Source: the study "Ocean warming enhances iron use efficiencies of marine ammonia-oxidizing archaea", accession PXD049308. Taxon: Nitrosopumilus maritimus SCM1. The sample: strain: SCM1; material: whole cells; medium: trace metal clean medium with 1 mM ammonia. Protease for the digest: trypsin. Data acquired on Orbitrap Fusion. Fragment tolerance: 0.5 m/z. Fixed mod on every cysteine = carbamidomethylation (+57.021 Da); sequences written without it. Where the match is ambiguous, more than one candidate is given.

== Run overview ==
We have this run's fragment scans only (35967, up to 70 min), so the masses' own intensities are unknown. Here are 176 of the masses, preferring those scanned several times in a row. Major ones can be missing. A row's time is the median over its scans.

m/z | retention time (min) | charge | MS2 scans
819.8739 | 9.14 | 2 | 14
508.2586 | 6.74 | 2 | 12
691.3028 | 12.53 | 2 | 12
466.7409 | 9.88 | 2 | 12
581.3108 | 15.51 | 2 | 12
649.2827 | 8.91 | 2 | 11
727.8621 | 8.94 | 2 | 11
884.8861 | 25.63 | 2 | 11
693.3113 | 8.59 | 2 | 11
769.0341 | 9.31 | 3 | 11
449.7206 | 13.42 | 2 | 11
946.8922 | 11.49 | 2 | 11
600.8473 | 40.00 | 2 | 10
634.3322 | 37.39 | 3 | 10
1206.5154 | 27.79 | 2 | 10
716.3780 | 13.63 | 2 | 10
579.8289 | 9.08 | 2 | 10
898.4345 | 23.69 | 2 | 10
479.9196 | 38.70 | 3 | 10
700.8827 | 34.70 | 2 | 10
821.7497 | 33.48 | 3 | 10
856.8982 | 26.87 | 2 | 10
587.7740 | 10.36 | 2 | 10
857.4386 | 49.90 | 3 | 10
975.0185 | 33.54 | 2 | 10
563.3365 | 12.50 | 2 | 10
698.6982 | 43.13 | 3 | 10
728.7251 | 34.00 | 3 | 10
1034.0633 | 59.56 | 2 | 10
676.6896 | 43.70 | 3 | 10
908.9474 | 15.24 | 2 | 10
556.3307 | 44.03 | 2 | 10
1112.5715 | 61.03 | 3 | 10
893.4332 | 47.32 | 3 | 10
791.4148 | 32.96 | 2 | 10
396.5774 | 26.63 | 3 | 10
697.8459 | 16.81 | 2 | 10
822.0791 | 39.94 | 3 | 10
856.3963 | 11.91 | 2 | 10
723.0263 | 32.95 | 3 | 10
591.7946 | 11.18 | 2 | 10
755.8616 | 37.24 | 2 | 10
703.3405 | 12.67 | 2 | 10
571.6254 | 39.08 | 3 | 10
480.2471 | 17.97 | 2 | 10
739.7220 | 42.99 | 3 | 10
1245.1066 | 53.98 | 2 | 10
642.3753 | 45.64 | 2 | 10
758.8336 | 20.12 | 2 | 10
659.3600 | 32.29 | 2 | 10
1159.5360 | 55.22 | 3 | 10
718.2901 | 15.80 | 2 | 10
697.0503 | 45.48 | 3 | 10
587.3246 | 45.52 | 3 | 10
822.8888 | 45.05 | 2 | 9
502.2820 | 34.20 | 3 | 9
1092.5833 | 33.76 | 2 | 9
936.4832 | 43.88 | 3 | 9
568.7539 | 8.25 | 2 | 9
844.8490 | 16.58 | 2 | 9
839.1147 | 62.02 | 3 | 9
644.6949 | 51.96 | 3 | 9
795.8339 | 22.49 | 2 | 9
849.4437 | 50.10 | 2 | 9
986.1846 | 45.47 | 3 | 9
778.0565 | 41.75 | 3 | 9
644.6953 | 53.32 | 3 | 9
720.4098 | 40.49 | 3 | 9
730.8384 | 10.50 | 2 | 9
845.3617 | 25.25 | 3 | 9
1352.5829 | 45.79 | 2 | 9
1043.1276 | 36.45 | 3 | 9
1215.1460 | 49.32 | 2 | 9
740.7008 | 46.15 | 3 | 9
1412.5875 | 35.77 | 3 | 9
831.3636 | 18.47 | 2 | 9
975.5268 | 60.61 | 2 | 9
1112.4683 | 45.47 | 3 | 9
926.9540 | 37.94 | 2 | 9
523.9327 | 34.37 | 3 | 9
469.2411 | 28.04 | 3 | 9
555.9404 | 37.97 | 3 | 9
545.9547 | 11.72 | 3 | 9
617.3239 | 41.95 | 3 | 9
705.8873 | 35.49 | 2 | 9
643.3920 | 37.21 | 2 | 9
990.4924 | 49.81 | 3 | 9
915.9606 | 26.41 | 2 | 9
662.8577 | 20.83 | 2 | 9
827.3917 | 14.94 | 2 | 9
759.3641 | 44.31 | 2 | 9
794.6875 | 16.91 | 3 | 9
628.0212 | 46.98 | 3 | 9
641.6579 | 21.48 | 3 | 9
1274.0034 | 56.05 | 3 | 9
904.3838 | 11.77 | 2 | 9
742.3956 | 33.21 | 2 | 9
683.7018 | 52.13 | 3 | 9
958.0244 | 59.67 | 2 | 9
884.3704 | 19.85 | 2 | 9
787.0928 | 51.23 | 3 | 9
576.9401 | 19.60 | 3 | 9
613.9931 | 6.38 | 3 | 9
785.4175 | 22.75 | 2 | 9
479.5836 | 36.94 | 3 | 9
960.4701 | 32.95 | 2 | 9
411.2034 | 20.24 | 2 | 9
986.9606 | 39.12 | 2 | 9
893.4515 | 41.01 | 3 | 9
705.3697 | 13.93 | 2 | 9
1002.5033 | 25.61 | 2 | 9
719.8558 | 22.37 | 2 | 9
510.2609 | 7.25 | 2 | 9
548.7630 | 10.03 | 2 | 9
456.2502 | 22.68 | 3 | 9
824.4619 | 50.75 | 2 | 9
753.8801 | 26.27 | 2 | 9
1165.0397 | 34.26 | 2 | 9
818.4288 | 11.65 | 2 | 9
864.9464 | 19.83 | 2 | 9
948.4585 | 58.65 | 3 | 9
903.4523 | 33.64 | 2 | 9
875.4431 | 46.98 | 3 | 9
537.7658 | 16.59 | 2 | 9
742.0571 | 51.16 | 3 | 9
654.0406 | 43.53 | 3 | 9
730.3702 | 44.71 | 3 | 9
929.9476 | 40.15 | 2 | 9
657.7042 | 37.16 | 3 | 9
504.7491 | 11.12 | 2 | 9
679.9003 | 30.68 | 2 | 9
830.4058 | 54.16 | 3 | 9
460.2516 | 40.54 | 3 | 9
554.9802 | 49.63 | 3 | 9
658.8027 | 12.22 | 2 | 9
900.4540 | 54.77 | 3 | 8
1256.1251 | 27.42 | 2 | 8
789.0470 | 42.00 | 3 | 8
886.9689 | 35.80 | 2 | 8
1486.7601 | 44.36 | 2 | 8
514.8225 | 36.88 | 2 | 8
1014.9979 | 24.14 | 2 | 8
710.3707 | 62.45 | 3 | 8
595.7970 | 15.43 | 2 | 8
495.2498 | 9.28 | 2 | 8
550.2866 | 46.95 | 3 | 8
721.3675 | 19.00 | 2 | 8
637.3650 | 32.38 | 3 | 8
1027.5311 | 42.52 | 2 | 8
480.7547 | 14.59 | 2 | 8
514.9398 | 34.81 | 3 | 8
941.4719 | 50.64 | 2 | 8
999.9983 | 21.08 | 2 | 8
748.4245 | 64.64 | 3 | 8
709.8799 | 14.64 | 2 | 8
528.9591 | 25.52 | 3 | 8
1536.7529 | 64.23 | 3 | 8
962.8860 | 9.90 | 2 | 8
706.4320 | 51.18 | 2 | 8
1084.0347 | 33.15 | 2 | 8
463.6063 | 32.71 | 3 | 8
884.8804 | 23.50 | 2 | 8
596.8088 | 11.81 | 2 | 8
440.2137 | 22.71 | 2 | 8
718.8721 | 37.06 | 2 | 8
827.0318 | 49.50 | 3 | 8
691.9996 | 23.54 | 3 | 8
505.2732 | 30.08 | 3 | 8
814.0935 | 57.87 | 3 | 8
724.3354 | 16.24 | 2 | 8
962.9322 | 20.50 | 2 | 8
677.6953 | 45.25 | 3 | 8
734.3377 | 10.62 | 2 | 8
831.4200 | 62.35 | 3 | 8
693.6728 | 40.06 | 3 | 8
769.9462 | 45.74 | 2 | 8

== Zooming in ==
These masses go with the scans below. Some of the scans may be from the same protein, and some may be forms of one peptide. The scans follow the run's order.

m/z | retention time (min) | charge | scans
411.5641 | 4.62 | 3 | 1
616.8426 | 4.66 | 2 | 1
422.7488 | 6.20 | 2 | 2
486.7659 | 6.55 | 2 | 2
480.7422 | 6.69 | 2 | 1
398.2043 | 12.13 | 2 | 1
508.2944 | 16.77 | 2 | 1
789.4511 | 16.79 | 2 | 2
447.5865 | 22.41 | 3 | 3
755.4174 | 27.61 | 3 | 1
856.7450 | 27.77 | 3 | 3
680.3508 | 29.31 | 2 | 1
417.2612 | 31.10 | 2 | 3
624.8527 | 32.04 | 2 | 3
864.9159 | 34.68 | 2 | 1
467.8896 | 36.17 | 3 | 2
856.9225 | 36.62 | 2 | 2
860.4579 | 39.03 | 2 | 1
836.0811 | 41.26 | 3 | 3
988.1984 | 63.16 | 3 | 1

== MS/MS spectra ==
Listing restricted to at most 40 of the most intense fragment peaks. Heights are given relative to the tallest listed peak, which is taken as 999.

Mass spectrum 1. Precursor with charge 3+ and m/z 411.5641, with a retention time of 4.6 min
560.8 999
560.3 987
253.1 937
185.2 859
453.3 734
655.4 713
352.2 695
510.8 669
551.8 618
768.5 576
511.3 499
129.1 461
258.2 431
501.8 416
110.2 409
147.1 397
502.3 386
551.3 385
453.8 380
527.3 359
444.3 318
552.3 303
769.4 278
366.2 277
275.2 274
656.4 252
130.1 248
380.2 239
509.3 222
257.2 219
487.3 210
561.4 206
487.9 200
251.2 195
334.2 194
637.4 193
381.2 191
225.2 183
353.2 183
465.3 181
Potential peptides:
  IVDHIKDHQK, probability 0.99
Source protein: Adenylate kinase (adkA, A9A5A0)
Peak labels: {"110.2": "imm(H)", "129.1": "y1-H2O+", "147.1": "y1+", "185.2": "a2+", "257.2": "y2-H2O+ or y6+++", "275.2": "y2+", "453.3": "y7++", "465.3": "b4+", "509.3": "y4-H2O+", "510.8": "y8++", "527.3": "y4+", "560.3": "y9++", "637.4": "y5-H2O+", "655.4": "y5+", "656.4": "y5+ isotope", "768.5": "y6+", "769.4": "y6+ isotope"}

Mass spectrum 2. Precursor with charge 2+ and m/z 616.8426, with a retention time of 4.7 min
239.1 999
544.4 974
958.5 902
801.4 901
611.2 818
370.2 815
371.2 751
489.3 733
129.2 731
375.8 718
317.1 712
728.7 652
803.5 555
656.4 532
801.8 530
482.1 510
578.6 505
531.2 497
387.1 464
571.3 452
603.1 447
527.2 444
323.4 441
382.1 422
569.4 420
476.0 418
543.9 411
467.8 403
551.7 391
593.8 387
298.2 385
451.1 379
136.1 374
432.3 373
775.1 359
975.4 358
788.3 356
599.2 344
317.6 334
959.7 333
Potential peptides:
  IVDHIKDHQK, probability 0.65
  something else, probability 0.35
Source protein: Adenylate kinase (adkA, A9A5A0), if the peptide is right
Peak labels: {"527.2": "y4+", "958.5": "b8+"}

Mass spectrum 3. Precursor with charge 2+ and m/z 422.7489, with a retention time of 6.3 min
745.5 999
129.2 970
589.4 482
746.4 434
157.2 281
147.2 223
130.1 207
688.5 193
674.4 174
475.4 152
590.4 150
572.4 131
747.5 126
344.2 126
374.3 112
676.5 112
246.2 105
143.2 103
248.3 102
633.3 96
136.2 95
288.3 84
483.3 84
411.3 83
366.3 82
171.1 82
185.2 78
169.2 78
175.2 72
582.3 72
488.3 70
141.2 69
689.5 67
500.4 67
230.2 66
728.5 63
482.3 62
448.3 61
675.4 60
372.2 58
Potential peptides:
  VGVNTGAVK, probability 0.99
Source protein: Imidazole glycerol phosphate synthase subunit HisF (hisF, A9A5X0)
Peak labels: {"129.2": "a2+", "147.2": "y1+", "157.2": "b2+", "246.2": "y2+", "374.3": "y4+", "475.4": "y5+", "500.4": "a6+", "572.4": "y6-NH3+", "582.3": "b7-NH3+", "589.4": "y6+", "590.4": "y6+ isotope", "688.5": "y7+", "689.5": "y7+ isotope", "728.5": "y8-NH3+", "745.5": "y8+", "746.4": "y8+ isotope"}

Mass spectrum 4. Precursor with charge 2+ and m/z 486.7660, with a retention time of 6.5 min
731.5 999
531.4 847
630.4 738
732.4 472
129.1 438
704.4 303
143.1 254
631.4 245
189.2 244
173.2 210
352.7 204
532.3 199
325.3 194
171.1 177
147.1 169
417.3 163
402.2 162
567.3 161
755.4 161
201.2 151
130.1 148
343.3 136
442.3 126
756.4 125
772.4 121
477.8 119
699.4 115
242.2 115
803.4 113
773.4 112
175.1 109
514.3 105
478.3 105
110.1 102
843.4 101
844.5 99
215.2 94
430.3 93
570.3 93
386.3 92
Potential peptides:
  AGLTVNNGAR, probability 0.99
Source protein: Uncharacterized protein (Nmar_0051, A9A542)
Peak labels: {"129.1": "b2+", "175.1": "y1+", "242.2": "b3+", "325.3": "b4-H2O+", "343.3": "b4+", "417.3": "y4+", "442.3": "b5+", "477.8": "precursor-H2O++", "514.3": "y5-NH3+", "531.4": "y5+", "532.3": "y5+ isotope", "630.4": "y6+", "631.4": "y6+ isotope", "699.4": "a8+", "731.5": "y7+", "732.4": "y7+ isotope", "844.5": "y8+"}

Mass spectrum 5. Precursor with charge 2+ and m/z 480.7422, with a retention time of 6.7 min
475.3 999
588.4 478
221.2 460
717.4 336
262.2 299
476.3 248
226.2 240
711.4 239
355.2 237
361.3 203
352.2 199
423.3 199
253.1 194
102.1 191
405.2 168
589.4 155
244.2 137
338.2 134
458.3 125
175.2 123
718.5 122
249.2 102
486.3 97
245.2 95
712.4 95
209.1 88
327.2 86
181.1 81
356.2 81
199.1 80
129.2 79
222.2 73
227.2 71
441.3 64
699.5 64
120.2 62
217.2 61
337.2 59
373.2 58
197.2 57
Potential peptides:
  ENEINVSR, probability 0.99
Source protein: Sec-independent protein translocase protein TatC (tatC, A9A5F9)
Peak labels: {"102.1": "a1+", "175.2": "y1+", "226.2": "b2-H2O+", "244.2": "b2+", "262.2": "y2+", "355.2": "b3-H2O+", "361.3": "y3+", "373.2": "b3+", "458.3": "y4-NH3+ or a4+", "475.3": "y4+", "476.3": "y4+ isotope", "486.3": "b4+", "588.4": "y5+", "589.4": "y5+ isotope", "717.4": "y6+", "718.5": "y6+ isotope"}

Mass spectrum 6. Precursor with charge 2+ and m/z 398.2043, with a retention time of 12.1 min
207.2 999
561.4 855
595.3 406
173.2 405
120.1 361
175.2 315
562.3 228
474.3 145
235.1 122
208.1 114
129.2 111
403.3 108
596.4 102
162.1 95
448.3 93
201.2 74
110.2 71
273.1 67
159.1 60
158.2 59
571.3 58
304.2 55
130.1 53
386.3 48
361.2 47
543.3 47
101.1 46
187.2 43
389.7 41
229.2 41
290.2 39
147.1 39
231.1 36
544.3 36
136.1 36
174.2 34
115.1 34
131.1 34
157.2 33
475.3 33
Potential peptides:
  SFSALDR, probability 0.99
Source protein: N-acylneuraminate-9-phosphate synthase (Nmar_0131, A9A1R0)
Peak labels: {"120.1": "imm(F)", "157.2": "y1-H2O+", "158.2": "y1-NH3+", "175.2": "y1+", "207.2": "a2+", "235.1": "b2+", "273.1": "y2-NH3+", "290.2": "y2+", "304.2": "b3-H2O+", "386.3": "y3-NH3+", "403.3": "y3+", "474.3": "y4+", "475.3": "y4+ isotope", "543.3": "y5-H2O+", "561.4": "y5+", "562.3": "y5+ isotope"}

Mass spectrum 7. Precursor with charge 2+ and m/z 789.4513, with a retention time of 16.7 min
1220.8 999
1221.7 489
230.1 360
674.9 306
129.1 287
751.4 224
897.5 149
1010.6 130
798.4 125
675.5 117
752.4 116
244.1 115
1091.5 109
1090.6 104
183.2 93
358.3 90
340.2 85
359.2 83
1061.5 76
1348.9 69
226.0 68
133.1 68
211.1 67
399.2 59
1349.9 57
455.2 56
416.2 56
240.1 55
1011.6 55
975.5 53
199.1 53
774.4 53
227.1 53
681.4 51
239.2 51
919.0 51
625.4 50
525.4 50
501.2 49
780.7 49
Potential peptides:
  TQKPIIVSTGASTFK, probability 0.90
Source protein: N-acylneuraminate-9-phosphate synthase (Nmar_0131, A9A1R0)
Peak labels: {"129.1": "y1-H2O+", "230.1": "b2+", "340.2": "b3-H2O+", "358.3": "b3+", "455.2": "b4+", "674.9": "y13++", "681.4": "b6+", "798.4": "y8+", "897.5": "y9+", "1010.6": "y10+", "1011.6": "y10+ isotope", "1220.8": "y12+", "1221.7": "y12+ isotope", "1348.9": "y13+", "1349.9": "y13+ isotope"}

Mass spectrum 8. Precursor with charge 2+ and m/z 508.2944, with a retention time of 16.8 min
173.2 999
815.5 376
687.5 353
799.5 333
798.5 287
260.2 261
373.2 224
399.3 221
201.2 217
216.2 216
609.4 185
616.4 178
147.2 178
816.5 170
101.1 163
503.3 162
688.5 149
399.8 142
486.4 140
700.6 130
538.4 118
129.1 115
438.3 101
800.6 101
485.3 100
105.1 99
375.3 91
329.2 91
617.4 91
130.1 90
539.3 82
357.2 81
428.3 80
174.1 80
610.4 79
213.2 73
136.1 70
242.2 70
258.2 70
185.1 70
Potential peptides:
  SIQAIQDIK, probability 0.99
Source protein: N-acylneuraminate-9-phosphate synthase (Nmar_0131, A9A1R0)
Peak labels: {"129.1": "y1-H2O+", "147.2": "y1+", "173.2": "a2+", "201.2": "b2+", "242.2": "y2-H2O+", "260.2": "y2+", "329.2": "b3+", "357.2": "y3-H2O+", "375.3": "y3+", "485.3": "y4-H2O+ or a5+", "503.3": "y4+", "616.4": "y5+", "617.4": "y5+ isotope", "687.5": "y6+", "688.5": "y6+ isotope", "798.5": "y7-NH3+", "815.5": "y7+", "816.5": "y7+ isotope"}

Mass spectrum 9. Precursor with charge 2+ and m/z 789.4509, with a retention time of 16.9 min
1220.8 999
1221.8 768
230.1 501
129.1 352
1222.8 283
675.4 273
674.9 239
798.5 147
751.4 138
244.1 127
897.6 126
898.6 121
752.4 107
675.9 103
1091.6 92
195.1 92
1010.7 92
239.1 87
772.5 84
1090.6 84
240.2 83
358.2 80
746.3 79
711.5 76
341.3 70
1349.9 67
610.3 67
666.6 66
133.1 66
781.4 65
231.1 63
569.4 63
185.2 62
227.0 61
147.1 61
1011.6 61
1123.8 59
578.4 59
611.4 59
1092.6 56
Same precursor as scan 7 and at about the same time. Recurring here: scan 7's b2+, b3+, y8+, y9+, y10+, y12+ and y13++.
Potential peptides:
  TQKPIIVSTGASTFK, probability 0.99
Source protein: N-acylneuraminate-9-phosphate synthase (Nmar_0131, A9A1R0)
Peak labels: {"129.1": "y1-H2O+", "147.1": "y1+", "230.1": "b2+", "341.3": "b3-NH3+", "358.2": "b3+", "610.3": "y6+", "674.9": "y13++", "711.5": "y7+", "781.4": "y8-NH3+", "798.5": "y8+", "897.6": "y9+", "1010.7": "y10+", "1011.6": "y10+ isotope", "1123.8": "y11+", "1220.8": "y12+", "1221.8": "y12+ isotope"}

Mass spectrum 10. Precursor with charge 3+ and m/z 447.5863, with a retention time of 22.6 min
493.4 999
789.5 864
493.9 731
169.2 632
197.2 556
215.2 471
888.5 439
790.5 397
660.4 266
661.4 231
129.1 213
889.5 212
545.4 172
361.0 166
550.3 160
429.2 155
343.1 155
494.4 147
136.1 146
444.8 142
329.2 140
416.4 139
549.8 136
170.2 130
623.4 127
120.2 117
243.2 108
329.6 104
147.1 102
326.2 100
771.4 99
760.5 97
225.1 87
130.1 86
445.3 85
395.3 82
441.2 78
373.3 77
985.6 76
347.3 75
Potential peptides:
  EILPVEDELRK, probability 0.99
Source protein: N-acylneuraminate-9-phosphate synthase (Nmar_0131, A9A1R0)
Peak labels: {"129.1": "y1-H2O+", "147.1": "y1+", "215.2": "a2+", "225.1": "b2-H2O+", "243.2": "b2+", "329.2": "y8+++", "395.3": "y6++", "416.4": "y3+", "444.8": "y7++", "493.4": "y8++", "545.4": "y4+", "549.8": "y9++", "660.4": "y5+", "771.4": "y6-H2O+", "789.5": "y6+", "790.5": "y6+ isotope", "888.5": "y7+", "889.5": "y7+ isotope", "985.6": "y8+"}

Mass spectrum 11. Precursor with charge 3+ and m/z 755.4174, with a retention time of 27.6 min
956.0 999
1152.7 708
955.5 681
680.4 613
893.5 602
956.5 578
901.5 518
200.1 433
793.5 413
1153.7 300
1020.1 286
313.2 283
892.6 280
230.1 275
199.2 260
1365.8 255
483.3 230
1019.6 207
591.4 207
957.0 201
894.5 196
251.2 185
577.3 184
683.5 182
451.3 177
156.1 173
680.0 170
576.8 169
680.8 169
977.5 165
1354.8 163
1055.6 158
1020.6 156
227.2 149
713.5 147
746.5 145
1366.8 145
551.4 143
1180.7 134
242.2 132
Potential peptides:
  IIKPSNFVSVSAKPEEIYSR, probability 0.60
  something else, probability 0.40
Source protein: Adenylate kinase (adkA, A9A5A0), if the peptide is right
Peak labels: {"199.2": "a2+", "227.2": "b2+", "680.4": "y18+++", "683.5": "y12++", "893.5": "y7+", "894.5": "y7+ isotope", "955.5": "y17++", "1019.6": "y18++", "1354.8": "b13-NH3+", "1365.8": "y12+", "1366.8": "y12+ isotope"}

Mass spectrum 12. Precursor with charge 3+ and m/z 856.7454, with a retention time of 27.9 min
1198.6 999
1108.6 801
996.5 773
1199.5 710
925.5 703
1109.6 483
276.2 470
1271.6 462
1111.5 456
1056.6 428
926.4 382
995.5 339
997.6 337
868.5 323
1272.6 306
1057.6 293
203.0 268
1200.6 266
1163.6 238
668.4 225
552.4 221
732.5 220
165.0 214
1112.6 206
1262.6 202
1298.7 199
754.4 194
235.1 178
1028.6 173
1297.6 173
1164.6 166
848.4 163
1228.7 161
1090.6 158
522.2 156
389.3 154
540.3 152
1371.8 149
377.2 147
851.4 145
Potential peptides:
  FQTYKPETIYVSDAGNSDYLEK, probability 0.99
Source protein: N-acylneuraminate-9-phosphate synthase (Nmar_0131, A9A1R0)
Peak labels: {"276.2": "y2+ or b2+", "377.2": "b3+", "389.3": "y3+", "522.2": "b4-H2O+", "540.3": "b4+", "552.4": "y4+", "668.4": "b5+", "754.4": "y6+", "868.5": "y7+", "925.5": "y8+", "926.4": "y8+ isotope", "995.5": "b8+", "996.5": "y9+", "997.6": "y9+ isotope", "1090.6": "b9-H2O+ or b19++", "1108.6": "b9+", "1109.6": "b9+ isotope", "1111.5": "y10+", "1112.6": "y10+ isotope", "1198.6": "y11+", "1199.5": "y11+ isotope", "1271.6": "b10+", "1272.6": "b10+ isotope", "1297.6": "y12+"}

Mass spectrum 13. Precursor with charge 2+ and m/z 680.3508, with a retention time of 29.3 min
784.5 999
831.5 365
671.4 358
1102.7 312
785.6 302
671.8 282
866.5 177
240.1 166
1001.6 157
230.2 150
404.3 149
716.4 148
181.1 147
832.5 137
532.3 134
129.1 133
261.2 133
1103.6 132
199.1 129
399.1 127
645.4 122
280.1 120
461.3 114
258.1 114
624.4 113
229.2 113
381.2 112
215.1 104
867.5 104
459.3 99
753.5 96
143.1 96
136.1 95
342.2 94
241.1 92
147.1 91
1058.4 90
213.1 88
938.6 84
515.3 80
Potential peptides:
  QETGLDAIQWAK, probability 0.99
Source protein: Imidazole glycerol phosphate synthase subunit HisF (hisF, A9A5X0)
Peak labels: {"129.1": "y1-H2O+", "147.1": "y1+", "230.2": "a2+", "240.1": "b2-H2O+", "258.1": "b2+", "342.2": "b3-NH3+", "399.1": "b4-NH3+", "404.3": "y3+", "515.3": "y4-NH3+", "532.3": "y4+", "645.4": "y5+", "671.4": "precursor-H2O++", "716.4": "y6+", "831.5": "y7+", "832.5": "y7+ isotope", "938.6": "b9-H2O+", "1001.6": "y9+", "1102.7": "y10+", "1103.6": "y10+ isotope"}

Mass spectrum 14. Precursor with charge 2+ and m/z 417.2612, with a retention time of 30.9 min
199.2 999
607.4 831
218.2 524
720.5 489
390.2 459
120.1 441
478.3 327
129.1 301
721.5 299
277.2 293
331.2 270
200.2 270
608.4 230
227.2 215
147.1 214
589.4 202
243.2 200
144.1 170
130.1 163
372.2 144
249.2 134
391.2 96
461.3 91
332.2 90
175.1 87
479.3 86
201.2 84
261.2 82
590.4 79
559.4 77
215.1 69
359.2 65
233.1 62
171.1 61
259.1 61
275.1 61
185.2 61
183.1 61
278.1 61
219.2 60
Potential peptides:
  LLEFLAK, probability 0.99
Source protein: N-acylneuraminate-9-phosphate synthase (Nmar_0131, A9A1R0)
Peak labels: {"120.1": "imm(F)", "129.1": "y1-H2O+", "147.1": "y1+", "199.2": "a2+", "218.2": "y2+", "227.2": "b2+", "331.2": "y3+", "461.3": "y4-NH3+", "478.3": "y4+", "479.3": "y4+ isotope", "589.4": "y5-H2O+", "607.4": "y5+", "608.4": "y5+ isotope", "720.5": "y6+", "721.5": "y6+ isotope"}

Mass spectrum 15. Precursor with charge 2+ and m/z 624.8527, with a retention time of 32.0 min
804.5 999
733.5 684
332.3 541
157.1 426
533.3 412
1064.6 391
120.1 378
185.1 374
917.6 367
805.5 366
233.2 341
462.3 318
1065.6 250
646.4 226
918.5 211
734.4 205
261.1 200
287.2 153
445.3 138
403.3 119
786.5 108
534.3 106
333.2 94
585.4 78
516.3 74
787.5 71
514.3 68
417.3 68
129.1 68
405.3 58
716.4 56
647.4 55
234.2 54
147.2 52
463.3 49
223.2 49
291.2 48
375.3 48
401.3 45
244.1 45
Potential peptides:
  AIFLASLAGNGSK, probability 0.99
Source protein: 3-phosphoshikimate 1-carboxyvinyltransferase (aroA, A9A231)
Peak labels: {"120.1": "imm(F)", "129.1": "y1-H2O+", "147.2": "y1+", "157.1": "a2+", "185.1": "b2+", "234.2": "y2+", "291.2": "y3+", "332.3": "b3+", "405.3": "y4+", "417.3": "a4+", "445.3": "b4+", "462.3": "y5+", "463.3": "y5+ isotope", "533.3": "y6+", "534.3": "y6+ isotope", "585.4": "b6-H2O+", "646.4": "y7+", "647.4": "y7+ isotope", "733.5": "y8+", "734.4": "y8+ isotope", "786.5": "y9-H2O+", "804.5": "y9+", "805.5": "y9+ isotope", "917.6": "y10+", "918.5": "y10+ isotope", "1064.6": "y11+", "1065.6": "y11+ isotope"}

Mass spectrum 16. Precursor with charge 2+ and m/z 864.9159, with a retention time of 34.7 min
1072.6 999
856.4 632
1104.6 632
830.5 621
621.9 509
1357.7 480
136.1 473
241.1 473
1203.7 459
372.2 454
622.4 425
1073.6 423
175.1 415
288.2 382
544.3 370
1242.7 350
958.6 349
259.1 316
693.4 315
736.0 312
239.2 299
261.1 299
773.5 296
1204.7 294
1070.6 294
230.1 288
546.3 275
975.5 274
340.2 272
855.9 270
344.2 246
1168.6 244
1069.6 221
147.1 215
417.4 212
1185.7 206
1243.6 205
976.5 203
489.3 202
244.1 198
Potential peptides:
  [+42.0106]-SELDGINQHFEELR, probability 0.99
Source protein: Sec-independent protein translocase protein TatC (tatC, A9A5F9)
Peak labels: {"175.1": "y1+", "241.1": "b2-H2O+", "259.1": "b2+", "288.2": "y2+", "344.2": "a3+", "372.2": "b3+", "417.4": "y3+", "544.3": "b5+", "546.3": "y4+", "621.9": "y10++", "693.4": "y5+", "736.0": "y12++", "830.5": "y6+", "855.9": "precursor-H2O++", "958.6": "y7+", "1072.6": "y8+", "1073.6": "y8+ isotope", "1168.6": "y9-NH3+", "1185.7": "y9+", "1242.7": "y10+", "1243.6": "y10+ isotope", "1357.7": "y11+"}

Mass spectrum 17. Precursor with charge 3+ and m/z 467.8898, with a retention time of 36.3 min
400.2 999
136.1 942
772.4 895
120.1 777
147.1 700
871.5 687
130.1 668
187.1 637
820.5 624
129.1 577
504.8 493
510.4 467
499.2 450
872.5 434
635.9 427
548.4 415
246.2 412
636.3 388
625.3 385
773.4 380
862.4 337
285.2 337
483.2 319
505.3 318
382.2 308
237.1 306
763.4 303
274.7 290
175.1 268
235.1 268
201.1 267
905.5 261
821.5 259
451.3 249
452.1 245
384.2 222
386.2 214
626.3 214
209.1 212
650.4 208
Potential peptides:
  MDFHVFDTYVK, probability 0.99
Source protein: DUF2024 domain-containing protein (Nmar_1575, A9A5Z3)
Peak labels: {"120.1": "imm(F)", "129.1": "y1-H2O+", "136.1": "imm(Y)", "147.1": "y1+", "246.2": "y2+", "386.2": "y9+++", "504.8": "y8++", "510.4": "y4+", "625.3": "y5+", "635.9": "y10++", "772.4": "y6+", "773.4": "y6+ isotope", "871.5": "y7+", "872.5": "y7+ isotope"}

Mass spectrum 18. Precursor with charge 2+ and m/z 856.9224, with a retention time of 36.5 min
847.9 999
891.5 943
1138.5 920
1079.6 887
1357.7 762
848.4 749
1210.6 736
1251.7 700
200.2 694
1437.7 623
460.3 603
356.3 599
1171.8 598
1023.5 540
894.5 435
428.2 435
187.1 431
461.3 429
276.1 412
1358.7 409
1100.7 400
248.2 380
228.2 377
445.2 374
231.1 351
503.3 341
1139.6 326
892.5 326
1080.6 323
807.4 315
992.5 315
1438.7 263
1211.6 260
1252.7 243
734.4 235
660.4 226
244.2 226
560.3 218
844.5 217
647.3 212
Potential peptides:
  NIQFMSTPFSVQDAK, probability 0.99
Source protein: N-acylneuraminate-9-phosphate synthase (Nmar_0131, A9A1R0)
Peak labels: {"200.2": "a2+", "228.2": "b2+", "356.3": "b3+", "461.3": "y4+", "503.3": "b4+", "560.3": "y5+", "647.3": "y6+", "734.4": "y13-H2O++", "847.9": "precursor-H2O++", "891.5": "y8+", "892.5": "y8+ isotope", "992.5": "y9+", "1079.6": "y10+", "1080.6": "y10+ isotope", "1210.6": "y11+", "1211.6": "y11+ isotope", "1252.7": "b11+", "1357.7": "y12+", "1358.7": "y12+ isotope"}

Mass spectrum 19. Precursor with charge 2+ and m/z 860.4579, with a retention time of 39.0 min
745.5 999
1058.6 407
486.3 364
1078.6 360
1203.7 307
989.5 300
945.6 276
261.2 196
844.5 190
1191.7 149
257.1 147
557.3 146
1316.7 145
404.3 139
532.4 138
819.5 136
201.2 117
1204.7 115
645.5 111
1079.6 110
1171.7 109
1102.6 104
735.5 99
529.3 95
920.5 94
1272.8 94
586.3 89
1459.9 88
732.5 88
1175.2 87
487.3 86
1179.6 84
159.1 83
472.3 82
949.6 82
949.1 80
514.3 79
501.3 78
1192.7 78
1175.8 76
Potential peptides:
  YILNREGKVDEAANK, probability 0.60
  something else, probability 0.40
Source protein: Adenylate kinase (adkA, A9A5A0), if the peptide is right
Peak labels: {"261.2": "y2+", "486.3": "b4-H2O+", "514.3": "y5-H2O+", "532.4": "y5+", "1171.7": "b10-NH3+", "1459.9": "b13+"}

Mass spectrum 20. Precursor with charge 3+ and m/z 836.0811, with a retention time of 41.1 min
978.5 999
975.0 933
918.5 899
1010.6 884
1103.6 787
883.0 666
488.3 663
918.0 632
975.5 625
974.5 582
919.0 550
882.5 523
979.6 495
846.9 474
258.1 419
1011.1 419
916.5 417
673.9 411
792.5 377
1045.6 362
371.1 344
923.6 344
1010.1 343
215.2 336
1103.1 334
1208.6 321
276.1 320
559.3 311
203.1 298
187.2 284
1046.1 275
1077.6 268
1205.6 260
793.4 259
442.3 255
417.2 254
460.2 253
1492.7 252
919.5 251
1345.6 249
Potential peptides:
  SDVDAALAASIFHYENQSVNQVK, probability 0.99
Source protein: Imidazole glycerol phosphate synthase subunit HisF (hisF, A9A5X0)
Peak labels: {"203.1": "b2+", "417.2": "b4+", "460.2": "a5+", "488.3": "y4+ or b5+", "559.3": "b6+", "846.9": "y14++", "882.5": "y15++", "916.5": "y8+", "918.0": "y16++", "974.5": "y17++", "1010.1": "y18++ or b19++", "1045.6": "y9+", "1103.1": "y20++", "1208.6": "y10+", "1345.6": "y11+", "1492.7": "y12+"}

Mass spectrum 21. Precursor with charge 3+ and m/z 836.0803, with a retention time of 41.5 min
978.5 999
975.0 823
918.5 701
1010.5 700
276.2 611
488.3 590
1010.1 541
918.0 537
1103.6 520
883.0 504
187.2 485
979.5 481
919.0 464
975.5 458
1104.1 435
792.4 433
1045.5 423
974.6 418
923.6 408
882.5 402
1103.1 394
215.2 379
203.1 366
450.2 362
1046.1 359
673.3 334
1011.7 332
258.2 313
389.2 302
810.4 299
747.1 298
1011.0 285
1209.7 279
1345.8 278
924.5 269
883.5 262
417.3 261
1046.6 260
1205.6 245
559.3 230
Same precursor as scan 20 and at about the same time. Recurring here: scan 20's b4+, b6+, y9+, y11+, y15++, y16++, y17++ and y20++.
Potential peptides:
  SDVDAALAASIFHYENQSVNQVK, probability 0.99
Source protein: Imidazole glycerol phosphate synthase subunit HisF (hisF, A9A5X0)
Peak labels: {"203.1": "b2+", "417.3": "b4+", "488.3": "y4+ or b5+", "559.3": "b6+", "673.3": "y11++", "747.1": "y12++", "882.5": "y15++", "918.0": "y16++", "974.6": "y17++", "1010.1": "y18++ or b19++", "1045.5": "y9+", "1103.1": "y20++", "1345.8": "y11+"}

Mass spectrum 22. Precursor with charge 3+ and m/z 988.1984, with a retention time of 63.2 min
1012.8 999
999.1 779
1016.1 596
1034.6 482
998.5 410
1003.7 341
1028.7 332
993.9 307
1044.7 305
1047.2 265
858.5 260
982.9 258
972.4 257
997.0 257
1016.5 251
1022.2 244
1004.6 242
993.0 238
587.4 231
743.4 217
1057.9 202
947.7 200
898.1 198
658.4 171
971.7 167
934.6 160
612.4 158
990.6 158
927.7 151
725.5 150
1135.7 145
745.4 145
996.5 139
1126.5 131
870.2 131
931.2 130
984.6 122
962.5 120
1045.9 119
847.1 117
Potential peptides:
  ISGGDVTIPGNFSSQFISALLISAPLTEK, probability 0.60
  something else, probability 0.40
Source protein: 3-phosphoshikimate 1-carboxyvinyltransferase (aroA, A9A231), if the peptide is right
Peak labels: {"587.4": "y5+", "612.4": "b7-H2O+", "658.4": "y6+", "743.4": "b8+", "745.4": "y7+", "858.5": "y8+", "931.2": "b19-H2O++", "971.7": "y9+", "996.5": "b20++"}

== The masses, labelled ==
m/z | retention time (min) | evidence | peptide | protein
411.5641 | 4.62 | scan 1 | IVDHIKDHQK | adkA
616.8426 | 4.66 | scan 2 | IVDHIKDHQK (uncertain) | adkA, if the peptide is right
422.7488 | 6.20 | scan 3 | VGVNTGAVK | hisF
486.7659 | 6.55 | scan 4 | AGLTVNNGAR | Uncharacterized protein (A9A542)
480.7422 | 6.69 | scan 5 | ENEINVSR | tatC
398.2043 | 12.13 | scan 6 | SFSALDR | N-acylneuraminate-9-phosphate synthase (A9A1R0)
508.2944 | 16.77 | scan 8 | SIQAIQDIK | N-acylneuraminate-9-phosphate synthase (A9A1R0)
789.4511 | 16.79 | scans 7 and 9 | TQKPIIVSTGASTFK | N-acylneuraminate-9-phosphate synthase (A9A1R0)
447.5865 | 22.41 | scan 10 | EILPVEDELRK | N-acylneuraminate-9-phosphate synthase (A9A1R0)
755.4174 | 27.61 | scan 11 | IIKPSNFVSVSAKPEEIYSR (uncertain) | adkA, if the peptide is right
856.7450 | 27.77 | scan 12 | FQTYKPETIYVSDAGNSDYLEK | N-acylneuraminate-9-phosphate synthase (A9A1R0)
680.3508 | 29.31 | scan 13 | QETGLDAIQWAK | hisF
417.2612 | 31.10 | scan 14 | LLEFLAK | N-acylneuraminate-9-phosphate synthase (A9A1R0)
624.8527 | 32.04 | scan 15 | AIFLASLAGNGSK | aroA
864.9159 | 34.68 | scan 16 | [+42.0106]-SELDGINQHFEELR | tatC
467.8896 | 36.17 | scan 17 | MDFHVFDTYVK | DUF2024 domain-containing protein (A9A5Z3)
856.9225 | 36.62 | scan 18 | NIQFMSTPFSVQDAK | N-acylneuraminate-9-phosphate synthase (A9A1R0)
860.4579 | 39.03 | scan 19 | YILNREGKVDEAANK (uncertain) | adkA, if the peptide is right
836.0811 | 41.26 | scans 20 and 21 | SDVDAALAASIFHYENQSVNQVK | hisF
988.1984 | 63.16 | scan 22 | ISGGDVTIPGNFSSQFISALLISAPLTEK (uncertain) | aroA, if the peptide is right

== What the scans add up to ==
- Scans 3, 13, 20 and 21: 3 peptides of Imidazole glycerol phosphate synthase subunit HisF (hisF, A9A5X0). These scans cover residues 100-108, 162-173 and 232-254 of its 266 residues.
- Scans 5 and 16: 2 peptides of Sec-independent protein translocase protein TatC (tatC, A9A5F9). These scans cover residues 2-15 and 119-126 of its 263 residues.
- Scans 6, 7, 8, 9, 10, 12, 14 and 18: 7 peptides of N-acylneuraminate-9-phosphate synthase (Nmar_0131, A9A1R0). These scans cover residues 6-12, 52-73, 105-119, 140-161, 278-288 and 293-301 of its 351 residues.